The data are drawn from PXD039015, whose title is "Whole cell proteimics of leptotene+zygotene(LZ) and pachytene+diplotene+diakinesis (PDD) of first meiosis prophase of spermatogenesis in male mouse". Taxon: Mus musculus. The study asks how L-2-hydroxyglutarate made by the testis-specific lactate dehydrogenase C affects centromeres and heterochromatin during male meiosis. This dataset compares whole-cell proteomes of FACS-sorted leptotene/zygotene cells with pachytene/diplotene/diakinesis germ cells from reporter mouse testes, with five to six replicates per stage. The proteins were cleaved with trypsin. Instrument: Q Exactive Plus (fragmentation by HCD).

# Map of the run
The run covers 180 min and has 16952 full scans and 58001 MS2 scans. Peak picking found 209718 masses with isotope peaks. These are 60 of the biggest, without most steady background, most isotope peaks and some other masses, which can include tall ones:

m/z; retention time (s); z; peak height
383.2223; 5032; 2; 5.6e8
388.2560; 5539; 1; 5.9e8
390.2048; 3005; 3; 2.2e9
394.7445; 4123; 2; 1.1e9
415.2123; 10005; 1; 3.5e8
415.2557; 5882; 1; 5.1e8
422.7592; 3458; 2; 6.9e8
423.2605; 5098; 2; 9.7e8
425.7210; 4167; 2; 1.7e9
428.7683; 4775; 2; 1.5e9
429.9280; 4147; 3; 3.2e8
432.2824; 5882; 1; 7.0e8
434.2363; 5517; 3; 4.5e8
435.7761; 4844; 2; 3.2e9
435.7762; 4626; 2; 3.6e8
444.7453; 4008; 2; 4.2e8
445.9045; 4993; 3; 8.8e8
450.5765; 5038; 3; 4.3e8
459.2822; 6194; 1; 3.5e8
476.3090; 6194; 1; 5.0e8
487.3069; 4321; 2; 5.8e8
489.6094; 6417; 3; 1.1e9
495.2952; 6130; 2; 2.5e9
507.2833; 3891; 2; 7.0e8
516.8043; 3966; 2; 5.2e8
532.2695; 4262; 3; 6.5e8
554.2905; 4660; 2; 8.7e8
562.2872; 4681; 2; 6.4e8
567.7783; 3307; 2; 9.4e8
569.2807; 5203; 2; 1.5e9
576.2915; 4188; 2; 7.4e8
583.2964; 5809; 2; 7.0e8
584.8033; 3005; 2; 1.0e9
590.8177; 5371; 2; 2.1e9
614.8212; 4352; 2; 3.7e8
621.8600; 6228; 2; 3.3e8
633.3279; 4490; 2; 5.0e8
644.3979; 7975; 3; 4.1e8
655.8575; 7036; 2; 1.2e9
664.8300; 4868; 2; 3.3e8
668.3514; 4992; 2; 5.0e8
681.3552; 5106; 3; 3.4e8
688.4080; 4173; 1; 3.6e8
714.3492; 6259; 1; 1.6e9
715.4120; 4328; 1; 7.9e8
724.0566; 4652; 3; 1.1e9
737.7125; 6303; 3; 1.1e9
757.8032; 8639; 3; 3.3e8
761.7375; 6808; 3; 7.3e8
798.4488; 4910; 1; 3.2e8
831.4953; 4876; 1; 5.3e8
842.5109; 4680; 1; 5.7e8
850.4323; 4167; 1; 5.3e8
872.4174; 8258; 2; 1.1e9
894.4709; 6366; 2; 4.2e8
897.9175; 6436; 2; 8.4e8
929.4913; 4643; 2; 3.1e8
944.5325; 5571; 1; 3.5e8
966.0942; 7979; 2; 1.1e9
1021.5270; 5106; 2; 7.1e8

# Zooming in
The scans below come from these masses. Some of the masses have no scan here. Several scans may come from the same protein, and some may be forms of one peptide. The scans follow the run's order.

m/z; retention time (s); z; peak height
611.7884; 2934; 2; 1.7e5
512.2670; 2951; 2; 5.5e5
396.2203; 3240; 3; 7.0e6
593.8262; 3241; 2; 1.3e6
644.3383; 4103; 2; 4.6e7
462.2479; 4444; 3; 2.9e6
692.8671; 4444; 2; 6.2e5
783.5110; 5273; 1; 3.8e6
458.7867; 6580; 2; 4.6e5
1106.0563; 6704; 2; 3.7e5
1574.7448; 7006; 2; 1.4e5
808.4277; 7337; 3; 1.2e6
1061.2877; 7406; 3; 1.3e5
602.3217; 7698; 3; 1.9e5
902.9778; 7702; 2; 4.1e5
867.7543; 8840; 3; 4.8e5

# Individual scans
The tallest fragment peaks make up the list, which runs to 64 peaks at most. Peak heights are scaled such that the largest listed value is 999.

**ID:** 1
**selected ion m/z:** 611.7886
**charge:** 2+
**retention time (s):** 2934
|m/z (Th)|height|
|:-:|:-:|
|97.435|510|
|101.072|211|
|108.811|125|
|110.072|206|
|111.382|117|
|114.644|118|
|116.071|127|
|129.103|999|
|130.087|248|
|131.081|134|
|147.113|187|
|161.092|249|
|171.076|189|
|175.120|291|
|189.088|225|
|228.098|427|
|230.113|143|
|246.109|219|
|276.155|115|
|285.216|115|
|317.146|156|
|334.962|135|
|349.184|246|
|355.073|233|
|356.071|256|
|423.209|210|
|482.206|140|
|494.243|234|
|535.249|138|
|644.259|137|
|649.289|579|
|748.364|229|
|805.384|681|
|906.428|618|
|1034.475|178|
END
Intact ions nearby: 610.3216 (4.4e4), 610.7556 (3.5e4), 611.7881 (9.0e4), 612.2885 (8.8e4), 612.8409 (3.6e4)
Rank 1: STGATGVNADSSR (99%)
From: Kinesin-like protein KIF24 (Kif24, Q6NWW5)
Labelled peaks: 161.092 = a2, 171.076 = b2-H2O, 175.120 = y1, 189.088 = b2, 228.098 = b3-H2O, 230.113 = TGA internal, 246.109 = b3, 317.146 = b4, 349.184 = y3, 535.249 = y5, 649.289 = y6, 748.364 = y7, 805.384 = y8, 906.428 = y9

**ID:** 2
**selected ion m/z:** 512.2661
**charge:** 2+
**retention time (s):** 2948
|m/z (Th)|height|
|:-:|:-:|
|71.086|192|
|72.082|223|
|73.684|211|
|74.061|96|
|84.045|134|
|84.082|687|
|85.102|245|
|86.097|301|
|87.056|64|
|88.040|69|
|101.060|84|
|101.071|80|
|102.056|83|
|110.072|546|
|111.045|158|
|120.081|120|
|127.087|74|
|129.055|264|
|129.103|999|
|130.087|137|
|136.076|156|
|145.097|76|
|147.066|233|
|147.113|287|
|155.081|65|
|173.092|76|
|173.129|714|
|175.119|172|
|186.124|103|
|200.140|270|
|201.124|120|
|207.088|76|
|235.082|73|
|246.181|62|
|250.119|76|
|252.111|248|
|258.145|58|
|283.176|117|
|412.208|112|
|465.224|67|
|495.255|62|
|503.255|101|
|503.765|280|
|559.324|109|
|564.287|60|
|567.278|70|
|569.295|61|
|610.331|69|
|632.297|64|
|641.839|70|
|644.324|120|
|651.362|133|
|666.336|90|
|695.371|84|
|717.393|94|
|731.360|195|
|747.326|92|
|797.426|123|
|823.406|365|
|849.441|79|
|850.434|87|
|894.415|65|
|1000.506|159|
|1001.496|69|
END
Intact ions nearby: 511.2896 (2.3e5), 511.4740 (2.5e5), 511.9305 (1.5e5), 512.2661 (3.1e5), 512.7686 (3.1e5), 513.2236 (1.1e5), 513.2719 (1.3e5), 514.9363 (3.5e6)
Rank 1: KYTQEQAR (65%)
From: SPARC-related modular calcium-binding protein 2 (Smoc2, Q8CD91), if the peptide is right
Labelled peaks: 74.061 = imm T, 84.045 = imm E-H2O, 84.082 = imm K-NH3, 101.071 = imm Q, 102.056 = imm E, 136.076 = imm Y, 175.119 = y1, 503.255 = y4, 632.297 = b5-H2O

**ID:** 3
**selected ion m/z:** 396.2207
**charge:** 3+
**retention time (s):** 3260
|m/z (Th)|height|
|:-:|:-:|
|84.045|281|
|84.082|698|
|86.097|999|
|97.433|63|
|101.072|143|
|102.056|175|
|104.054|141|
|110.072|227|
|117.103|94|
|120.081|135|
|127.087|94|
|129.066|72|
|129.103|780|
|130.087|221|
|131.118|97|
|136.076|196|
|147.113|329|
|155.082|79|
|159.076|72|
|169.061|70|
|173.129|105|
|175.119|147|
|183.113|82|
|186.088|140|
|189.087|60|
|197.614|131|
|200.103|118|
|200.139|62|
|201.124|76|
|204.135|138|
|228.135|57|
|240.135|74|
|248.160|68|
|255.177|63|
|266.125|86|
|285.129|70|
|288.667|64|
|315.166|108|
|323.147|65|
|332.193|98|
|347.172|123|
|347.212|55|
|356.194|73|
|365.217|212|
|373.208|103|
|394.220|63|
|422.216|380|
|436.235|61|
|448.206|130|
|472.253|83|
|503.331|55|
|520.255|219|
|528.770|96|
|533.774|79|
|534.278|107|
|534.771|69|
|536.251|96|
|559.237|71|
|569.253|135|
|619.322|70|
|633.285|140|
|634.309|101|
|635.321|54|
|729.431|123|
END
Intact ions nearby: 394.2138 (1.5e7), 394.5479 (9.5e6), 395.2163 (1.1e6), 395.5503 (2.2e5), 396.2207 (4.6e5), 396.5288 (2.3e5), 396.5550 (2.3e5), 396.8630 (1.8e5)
Rank 1: LKAQLGQDEGK (90%)
From: Histidine--tRNA ligase, cytoplasmic (Hars1, Q61035)
Labelled peaks: 84.045 = imm E-H2O, 84.082 = imm K-NH3, 86.097 = imm L/I, 101.072 = imm Q, 102.056 = imm E, 129.103 = y1-H2O, 130.087 = y1-NH3, 147.113 = y1, 204.135 = y2, 315.166 = y3-H2O, 448.206 = y4, 528.770 = y10-NH3++, 559.237 = y5-NH3, 633.285 = y6

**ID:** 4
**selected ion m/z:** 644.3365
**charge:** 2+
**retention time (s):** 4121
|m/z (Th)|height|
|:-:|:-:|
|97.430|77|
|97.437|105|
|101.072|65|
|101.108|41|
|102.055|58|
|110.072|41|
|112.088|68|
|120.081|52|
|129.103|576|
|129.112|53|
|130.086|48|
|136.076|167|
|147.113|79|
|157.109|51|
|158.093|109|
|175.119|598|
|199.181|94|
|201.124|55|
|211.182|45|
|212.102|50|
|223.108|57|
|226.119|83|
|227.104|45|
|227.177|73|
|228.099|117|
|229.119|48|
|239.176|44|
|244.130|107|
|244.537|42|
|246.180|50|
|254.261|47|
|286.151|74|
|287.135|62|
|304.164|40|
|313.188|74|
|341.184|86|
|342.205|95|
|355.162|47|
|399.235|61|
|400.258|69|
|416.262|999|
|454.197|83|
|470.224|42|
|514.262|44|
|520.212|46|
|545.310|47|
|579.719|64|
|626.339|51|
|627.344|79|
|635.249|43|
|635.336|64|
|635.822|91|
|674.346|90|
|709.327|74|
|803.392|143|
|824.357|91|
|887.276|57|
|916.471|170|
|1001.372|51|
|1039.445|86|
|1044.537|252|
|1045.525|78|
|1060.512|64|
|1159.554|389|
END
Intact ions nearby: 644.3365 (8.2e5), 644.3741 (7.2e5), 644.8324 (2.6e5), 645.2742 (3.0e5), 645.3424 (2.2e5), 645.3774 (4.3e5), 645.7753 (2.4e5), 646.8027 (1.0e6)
Rank 1: KDGALEEQIER (99%)
From: Nuclear cap-binding protein subunit 1 (Ncbp1, Q3UYV9)
Labelled peaks: 101.072 = imm Q, 101.108 = a1, 102.055 = imm E, 112.088 = imm R-NH3, 129.112 = imm R, 157.109 = y1-H2O, 158.093 = y1-NH3, 175.119 = y1, 226.119 = b2-H2O, 227.104 = b2-NH3, 244.130 = b2, 286.151 = y2-H2O, 287.135 = y2-NH3, 304.164 = y2, 355.162 = b4-NH3, 399.235 = y3-H2O, 514.262 = y9-NH3++, 545.310 = y4, 635.336 = precursor-H2O++, 635.822 = precursor-NH3++, 674.346 = y5, 803.392 = y6, 916.471 = y7, 1044.537 = y9, 1159.554 = y10

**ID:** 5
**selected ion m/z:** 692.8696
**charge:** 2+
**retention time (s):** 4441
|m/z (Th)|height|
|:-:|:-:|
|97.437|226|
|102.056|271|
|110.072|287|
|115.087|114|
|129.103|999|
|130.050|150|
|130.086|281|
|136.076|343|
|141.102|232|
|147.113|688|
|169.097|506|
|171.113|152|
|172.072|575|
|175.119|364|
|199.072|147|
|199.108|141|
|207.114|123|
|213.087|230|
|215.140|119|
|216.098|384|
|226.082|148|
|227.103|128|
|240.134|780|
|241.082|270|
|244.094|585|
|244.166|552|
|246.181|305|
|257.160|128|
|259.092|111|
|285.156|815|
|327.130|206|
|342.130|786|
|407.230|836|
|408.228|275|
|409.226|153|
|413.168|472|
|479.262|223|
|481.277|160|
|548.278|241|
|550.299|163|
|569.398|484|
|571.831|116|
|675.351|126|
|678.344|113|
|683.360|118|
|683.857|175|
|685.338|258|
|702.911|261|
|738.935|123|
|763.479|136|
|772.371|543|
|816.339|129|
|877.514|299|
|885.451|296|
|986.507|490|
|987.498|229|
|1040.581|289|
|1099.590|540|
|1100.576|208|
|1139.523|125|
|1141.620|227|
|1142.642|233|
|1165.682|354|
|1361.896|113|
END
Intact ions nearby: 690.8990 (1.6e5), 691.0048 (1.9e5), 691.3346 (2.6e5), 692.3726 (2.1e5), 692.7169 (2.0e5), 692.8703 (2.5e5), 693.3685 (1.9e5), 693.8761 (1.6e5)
Rank 1: NETYNGHPLLVK (99%)
From: THO complex subunit 2 (Thoc2, B1AZI6)
Labelled peaks: 102.056 = imm E, 110.072 = imm H, 129.103 = y1-H2O, 130.086 = y1-NH3, 136.076 = imm Y, 147.113 = y1, 216.098 = a2, 226.082 = b2-H2O, 244.094 = b2, 246.181 = y2, 327.130 = b3-H2O, 569.398 = y5, 683.857 = precursor-H2O++, 763.479 = y7, 816.339 = b7, 877.514 = y8, 1040.581 = y9, 1141.620 = y10

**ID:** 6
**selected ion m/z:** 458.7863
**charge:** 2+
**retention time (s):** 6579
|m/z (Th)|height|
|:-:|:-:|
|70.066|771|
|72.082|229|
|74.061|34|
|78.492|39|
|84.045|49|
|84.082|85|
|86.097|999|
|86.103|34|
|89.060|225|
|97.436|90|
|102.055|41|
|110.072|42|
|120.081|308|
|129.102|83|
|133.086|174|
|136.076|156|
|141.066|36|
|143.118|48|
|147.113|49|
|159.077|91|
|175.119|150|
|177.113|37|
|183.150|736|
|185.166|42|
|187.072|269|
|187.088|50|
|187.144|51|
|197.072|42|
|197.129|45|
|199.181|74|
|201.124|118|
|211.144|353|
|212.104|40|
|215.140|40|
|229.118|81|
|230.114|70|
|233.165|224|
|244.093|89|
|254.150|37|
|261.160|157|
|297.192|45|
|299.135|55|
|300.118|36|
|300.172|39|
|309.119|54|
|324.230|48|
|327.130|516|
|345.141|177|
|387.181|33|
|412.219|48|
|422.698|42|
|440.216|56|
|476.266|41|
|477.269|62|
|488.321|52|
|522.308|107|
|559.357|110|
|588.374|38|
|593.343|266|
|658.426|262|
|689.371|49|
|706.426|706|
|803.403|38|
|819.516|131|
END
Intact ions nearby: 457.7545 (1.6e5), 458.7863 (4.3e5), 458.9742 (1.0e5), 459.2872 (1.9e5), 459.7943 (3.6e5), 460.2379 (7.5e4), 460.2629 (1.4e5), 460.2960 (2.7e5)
Rank 1: PLLAFLSR (70%)
Labelled peaks: 70.066 = imm P, 86.097 = imm L/I, 120.081 = imm F, 175.119 = y1, 183.150 = a2, 201.124 = LS internal, 211.144 = b2, 233.165 = FL-CO internal, 261.160 = FL internal, 324.230 = b3, 522.308 = y4, 593.343 = y5, 706.426 = y6, 819.516 = y7

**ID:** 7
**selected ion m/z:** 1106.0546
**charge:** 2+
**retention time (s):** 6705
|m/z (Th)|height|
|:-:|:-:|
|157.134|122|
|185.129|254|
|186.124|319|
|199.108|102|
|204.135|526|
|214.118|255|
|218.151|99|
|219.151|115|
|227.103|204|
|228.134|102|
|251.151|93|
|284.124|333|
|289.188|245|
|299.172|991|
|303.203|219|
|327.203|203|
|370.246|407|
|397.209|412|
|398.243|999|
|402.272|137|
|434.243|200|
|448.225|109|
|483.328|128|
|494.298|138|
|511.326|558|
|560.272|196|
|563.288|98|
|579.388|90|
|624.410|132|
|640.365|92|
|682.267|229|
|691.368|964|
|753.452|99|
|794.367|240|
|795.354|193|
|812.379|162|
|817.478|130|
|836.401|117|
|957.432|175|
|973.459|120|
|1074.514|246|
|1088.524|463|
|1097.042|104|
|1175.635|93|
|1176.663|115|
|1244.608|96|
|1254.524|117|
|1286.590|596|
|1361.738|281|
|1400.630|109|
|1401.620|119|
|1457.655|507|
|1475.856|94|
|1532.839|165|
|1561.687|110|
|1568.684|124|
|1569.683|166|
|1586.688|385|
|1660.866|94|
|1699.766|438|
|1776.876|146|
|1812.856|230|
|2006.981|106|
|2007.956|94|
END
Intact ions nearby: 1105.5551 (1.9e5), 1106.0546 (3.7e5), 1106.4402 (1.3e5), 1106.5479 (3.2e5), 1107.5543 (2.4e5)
Rank 1: AINVLLEGNPDTHSWEMVGK selected as M+1 (90%)
Labelled peaks: 157.134 = a2, 185.129 = b2, 186.124 = y2-H2O, 204.135 = y2, 214.118 = NV internal, 228.134 = IN internal, 299.172 = b3, 303.203 = y3, 327.203 = INV internal, 370.246 = a4, 398.243 = b4, 434.243 = y4, 483.328 = a5, 494.298 = b5-NH3, 511.326 = b5, 563.288 = y5, 624.410 = b6, 753.452 = b7, 836.401 = y7, 973.459 = y8, 1074.514 = y9, 1097.042 = precursor-NH3++, 1286.590 = y11, 1400.630 = y12, 1457.655 = y13, 1568.684 = y14-H2O, 1569.683 = y14-NH3, 1586.688 = y14, 1699.766 = y15, 1776.876 = b16, 1812.856 = y16, 2006.981 = b18, 2007.956 = y18-H2O

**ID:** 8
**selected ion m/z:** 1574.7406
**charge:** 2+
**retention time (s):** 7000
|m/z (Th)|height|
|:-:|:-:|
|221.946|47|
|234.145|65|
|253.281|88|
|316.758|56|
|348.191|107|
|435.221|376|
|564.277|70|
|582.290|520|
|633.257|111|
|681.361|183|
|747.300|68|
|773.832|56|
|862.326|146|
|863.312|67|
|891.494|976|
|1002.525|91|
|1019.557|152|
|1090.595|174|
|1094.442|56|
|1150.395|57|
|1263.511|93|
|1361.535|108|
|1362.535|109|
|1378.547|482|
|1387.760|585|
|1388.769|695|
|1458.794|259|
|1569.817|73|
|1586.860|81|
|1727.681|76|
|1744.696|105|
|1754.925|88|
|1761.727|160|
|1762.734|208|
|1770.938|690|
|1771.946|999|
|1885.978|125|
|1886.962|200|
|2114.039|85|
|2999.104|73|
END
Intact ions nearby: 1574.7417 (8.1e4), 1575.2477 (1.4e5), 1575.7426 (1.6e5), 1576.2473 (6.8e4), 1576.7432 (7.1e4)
Rank 1: TPSSMENDSSNLDPSQAPSLAQPLVFSNSK (99%)
From: Ubiquitin-associated protein 2-like (Ubap2l, Q80X50)
Labelled peaks: 234.145 = y2, 348.191 = y3, 435.221 = y4, 564.277 = y5-H2O, 582.290 = y5, 633.257 = b6, 681.361 = y6, 747.300 = b7, 862.326 = b8, 891.494 = y8, 1002.525 = y9-NH3, 1019.557 = y9, 1090.595 = y10, 1263.511 = b12, 1361.535 = b13-NH3, 1362.535 = b13-NH3 13C, 1378.547 = b13, 1387.760 = y13, 1388.769 = y13 13C, 1458.794 = y14, 1569.817 = y15-NH3, 1586.860 = y15, 1744.696 = b17-NH3, 1761.727 = b17, 1762.734 = b17 13C, 1770.938 = y17, 1771.946 = y17 13C, 1885.978 = y18

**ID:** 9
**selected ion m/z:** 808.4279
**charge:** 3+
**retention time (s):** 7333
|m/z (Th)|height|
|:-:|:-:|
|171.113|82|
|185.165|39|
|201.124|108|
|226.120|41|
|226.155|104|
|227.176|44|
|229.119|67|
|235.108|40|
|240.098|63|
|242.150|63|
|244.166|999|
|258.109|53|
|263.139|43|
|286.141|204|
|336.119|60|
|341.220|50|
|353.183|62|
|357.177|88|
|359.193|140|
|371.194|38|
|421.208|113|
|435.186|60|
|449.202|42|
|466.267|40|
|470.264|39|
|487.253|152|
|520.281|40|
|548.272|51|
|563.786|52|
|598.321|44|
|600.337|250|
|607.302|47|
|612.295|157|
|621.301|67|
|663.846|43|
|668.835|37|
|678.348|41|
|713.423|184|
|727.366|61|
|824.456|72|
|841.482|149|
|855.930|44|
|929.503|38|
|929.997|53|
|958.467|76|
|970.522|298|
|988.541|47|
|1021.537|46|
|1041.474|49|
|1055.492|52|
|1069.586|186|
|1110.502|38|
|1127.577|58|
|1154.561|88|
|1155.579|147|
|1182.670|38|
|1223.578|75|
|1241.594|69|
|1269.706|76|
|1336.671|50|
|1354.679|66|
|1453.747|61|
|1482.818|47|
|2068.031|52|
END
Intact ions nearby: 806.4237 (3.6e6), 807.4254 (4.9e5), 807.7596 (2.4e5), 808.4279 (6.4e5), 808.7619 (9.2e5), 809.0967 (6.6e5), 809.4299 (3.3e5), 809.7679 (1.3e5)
Rank 1: IGDYVQQHGGVSLVEQLLQDPK (99%)
From: Histidine--tRNA ligase, cytoplasmic (Hars1, Q61035)
Labelled peaks: 171.113 = b2, 201.124 = SL internal, 226.155 = y2-H2O, 227.176 = LL internal, 229.119 = VE internal, 240.098 = EQ-H2O internal, 242.150 = QL internal, 244.166 = y2, 258.109 = EQ internal, 263.139 = YV internal, 286.141 = b3, 336.119 = GDY internal, 353.183 = EQL-H2O internal, 357.177 = VEQ internal, 359.193 = y3, 371.194 = EQL internal, 421.208 = a4, 435.186 = GDYV internal, 449.202 = b4, 470.264 = LVEQ internal, 487.253 = y4, 520.281 = a5, 548.272 = b5, 600.337 = y5, 612.295 = b12-H2O++, 621.301 = b12++, 668.835 = b13-H2O++, 713.423 = y6, 824.456 = y7-NH3, 841.482 = y7, 855.930 = b16++, 929.503 = y17-H2O++, 929.997 = y17-H2O++ 13C, 970.522 = y8, 1055.492 = b10, 1069.586 = y9, 1154.561 = b11, 1182.670 = y10, 1223.578 = b12-H2O, 1241.594 = b12, 1269.706 = y11, 1336.671 = b13-H2O, 1354.679 = b13, 1453.747 = b14, 1482.818 = y14

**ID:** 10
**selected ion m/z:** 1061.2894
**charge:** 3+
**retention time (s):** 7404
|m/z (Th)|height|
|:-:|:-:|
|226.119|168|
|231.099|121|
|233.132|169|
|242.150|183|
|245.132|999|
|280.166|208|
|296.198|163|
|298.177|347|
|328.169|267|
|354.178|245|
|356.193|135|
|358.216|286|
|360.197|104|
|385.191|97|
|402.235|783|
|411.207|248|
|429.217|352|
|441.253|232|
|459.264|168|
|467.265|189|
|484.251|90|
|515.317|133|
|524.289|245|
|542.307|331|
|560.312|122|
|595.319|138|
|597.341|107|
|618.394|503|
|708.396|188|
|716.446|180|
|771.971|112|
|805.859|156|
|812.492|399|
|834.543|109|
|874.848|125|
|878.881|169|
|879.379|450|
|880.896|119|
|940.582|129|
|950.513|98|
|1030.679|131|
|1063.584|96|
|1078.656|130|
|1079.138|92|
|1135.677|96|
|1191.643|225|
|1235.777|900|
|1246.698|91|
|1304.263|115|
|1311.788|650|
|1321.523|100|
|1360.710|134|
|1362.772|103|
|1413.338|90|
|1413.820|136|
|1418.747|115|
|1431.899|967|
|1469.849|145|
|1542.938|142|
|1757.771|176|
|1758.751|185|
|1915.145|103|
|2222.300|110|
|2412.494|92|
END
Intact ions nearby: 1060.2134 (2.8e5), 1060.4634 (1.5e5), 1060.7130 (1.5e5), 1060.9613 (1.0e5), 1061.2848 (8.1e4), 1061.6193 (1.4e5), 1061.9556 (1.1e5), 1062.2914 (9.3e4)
Rank 1: IMLTTPQQIQLNQLQPVPVVKPTVLPGTK (90%)
From: TATA-box binding protein associated factor 4 (Taf4, E9QAP7)
Labelled peaks: 226.119 = PQ internal, 242.150 = QI internal, 245.132 = b2, 280.166 = PTV-H2O internal, 296.198 = VPV internal, 298.177 = PTV internal, 354.178 = PQQ internal, 356.193 = QLN internal, 358.216 = b3, 402.235 = y4, 441.253 = b4-H2O, 459.264 = b4, 467.265 = PQQI internal, 484.251 = QLNQ internal, 515.317 = y5, 542.307 = b5-H2O, 560.312 = b5, 595.319 = PQQIQ internal, 618.394 = y12++, 716.446 = y14++, 771.971 = y15-NH3++, 812.492 = y8, 940.582 = y9, 1078.656 = y20++, 1235.777 = y12, 1311.788 = y24++, 1431.899 = y14, 1542.938 = y15-NH3, 1915.145 = y18

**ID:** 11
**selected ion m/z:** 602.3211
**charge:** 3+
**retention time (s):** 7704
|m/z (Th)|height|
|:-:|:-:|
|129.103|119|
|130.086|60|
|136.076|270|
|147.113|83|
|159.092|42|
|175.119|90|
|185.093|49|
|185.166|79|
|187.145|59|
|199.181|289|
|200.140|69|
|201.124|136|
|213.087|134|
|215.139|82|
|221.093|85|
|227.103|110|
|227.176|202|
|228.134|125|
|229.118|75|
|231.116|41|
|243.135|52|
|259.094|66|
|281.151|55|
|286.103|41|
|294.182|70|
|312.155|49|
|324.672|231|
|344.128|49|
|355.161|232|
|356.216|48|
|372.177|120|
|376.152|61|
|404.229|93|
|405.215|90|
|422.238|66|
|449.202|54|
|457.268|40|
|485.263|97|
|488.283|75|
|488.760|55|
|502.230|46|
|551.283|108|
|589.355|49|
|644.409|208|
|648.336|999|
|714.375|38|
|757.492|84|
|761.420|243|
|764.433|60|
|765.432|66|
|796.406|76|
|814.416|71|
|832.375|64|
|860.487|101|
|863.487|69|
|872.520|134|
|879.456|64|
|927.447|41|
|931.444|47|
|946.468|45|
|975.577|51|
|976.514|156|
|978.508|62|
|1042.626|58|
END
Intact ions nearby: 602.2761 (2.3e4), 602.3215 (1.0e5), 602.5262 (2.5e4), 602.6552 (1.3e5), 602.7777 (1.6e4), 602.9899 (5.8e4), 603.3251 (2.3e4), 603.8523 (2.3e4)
Rank 1: ILEEIDTMVLPEQFK (99%)
From: BAG family molecular chaperone regulator 1 (Bag1, Q60739)
Labelled peaks: 129.103 = y1-H2O, 130.086 = y1-NH3, 147.113 = y1, 199.181 = a2, 201.124 = ID-CO internal, 215.139 = LE-CO internal, 227.103 = PE internal, 227.176 = b2, 229.118 = ID internal, 231.116 = MV internal, 243.135 = LE internal, 259.094 = EE internal, 294.182 = y2, 324.672 = y5++, 355.161 = PEQ internal, 356.216 = b3, 372.177 = LEE internal, 404.229 = y3-H2O, 405.215 = y3-NH3, 422.238 = y3, 457.268 = a4, 485.263 = b4, 502.230 = PEQF internal, 551.283 = y4, 648.336 = y5, 761.420 = y6, 796.406 = b7-H2O, 814.416 = b7, 860.487 = y7, 927.447 = b8-H2O

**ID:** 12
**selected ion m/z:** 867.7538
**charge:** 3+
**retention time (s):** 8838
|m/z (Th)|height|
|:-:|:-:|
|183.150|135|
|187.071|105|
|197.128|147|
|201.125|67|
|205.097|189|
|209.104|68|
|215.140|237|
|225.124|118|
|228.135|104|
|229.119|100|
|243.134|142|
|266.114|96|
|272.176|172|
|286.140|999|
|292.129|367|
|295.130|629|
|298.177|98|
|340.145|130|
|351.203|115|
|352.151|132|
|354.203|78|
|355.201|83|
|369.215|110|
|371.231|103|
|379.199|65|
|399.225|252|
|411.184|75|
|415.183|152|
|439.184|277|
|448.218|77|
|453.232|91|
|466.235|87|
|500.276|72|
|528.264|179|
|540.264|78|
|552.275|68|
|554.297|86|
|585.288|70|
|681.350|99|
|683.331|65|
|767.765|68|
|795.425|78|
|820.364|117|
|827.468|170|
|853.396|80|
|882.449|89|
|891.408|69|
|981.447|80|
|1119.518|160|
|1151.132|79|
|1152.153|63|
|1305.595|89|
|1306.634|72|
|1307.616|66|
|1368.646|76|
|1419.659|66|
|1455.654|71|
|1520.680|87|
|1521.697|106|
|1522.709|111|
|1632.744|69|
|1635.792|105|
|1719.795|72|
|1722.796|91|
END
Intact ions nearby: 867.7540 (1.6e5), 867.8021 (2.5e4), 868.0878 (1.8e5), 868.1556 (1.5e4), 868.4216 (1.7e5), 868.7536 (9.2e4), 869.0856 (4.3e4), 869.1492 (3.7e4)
Rank 1: GVEIEGPLSAQTNWDIAHMISGFE (99%)
From: Proteasome subunit beta type-4 (Psmb4, P99026)
Labelled peaks: 187.071 = EG internal, 201.125 = LS internal, 205.097 = GF internal, 209.104 = AH internal, 215.140 = EI-CO internal, 225.124 = EI-H2O internal, 229.119 = VE internal, 243.134 = EI internal, 286.140 = b3, 292.129 = SGF internal, 295.130 = y2, 298.177 = PLS internal, 340.145 = AHM internal, 352.151 = y3, 355.201 = GPLS internal, 369.215 = PLSA internal, 371.231 = a4, 399.225 = b4, 439.184 = y4, 453.232 = IAHM internal, 500.276 = a5, 528.264 = b5, 552.275 = y5, 585.288 = b6, 795.425 = b8, 820.364 = y7, 882.449 = b9, 891.408 = y8, 1119.518 = y10, 1305.595 = y11, 1520.680 = y13, 1719.795 = y15

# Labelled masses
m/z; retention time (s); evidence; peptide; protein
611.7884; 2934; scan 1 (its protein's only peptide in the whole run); STGATGVNADSSR; Kif24 (rests on one peptide)
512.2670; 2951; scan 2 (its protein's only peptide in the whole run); KYTQEQAR (uncertain); Smoc2, if the peptide is right (rests on one peptide)
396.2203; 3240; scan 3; LKAQLGQDEGK; Hars1
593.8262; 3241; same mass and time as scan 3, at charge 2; LKAQLGQDEGK; Hars1
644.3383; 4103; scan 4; KDGALEEQIER; Ncbp1
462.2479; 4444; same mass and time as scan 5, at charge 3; NETYNGHPLLVK; Thoc2
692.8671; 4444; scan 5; NETYNGHPLLVK; Thoc2
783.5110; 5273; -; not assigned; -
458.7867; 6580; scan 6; PLLAFLSR (uncertain); -
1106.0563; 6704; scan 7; AINVLLEGNPDTHSWEMVGK selected as M+1; -
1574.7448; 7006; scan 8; TPSSMENDSSNLDPSQAPSLAQPLVFSNSK; Ubap2l
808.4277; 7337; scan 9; IGDYVQQHGGVSLVEQLLQDPK; Hars1
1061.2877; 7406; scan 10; IMLTTPQQIQLNQLQPVPVVKPTVLPGTK; Taf4
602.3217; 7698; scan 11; ILEEIDTMVLPEQFK; Bag1
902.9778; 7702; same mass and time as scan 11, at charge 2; ILEEIDTMVLPEQFK; Bag1
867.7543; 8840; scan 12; GVEIEGPLSAQTNWDIAHMISGFE; Psmb4

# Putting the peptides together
- Scans 3 and 9: 2 peptides of Histidine--tRNA ligase, cytoplasmic (Hars1, Q61035). These scans cover residues 41-51 and 267-288 of its 509 residues.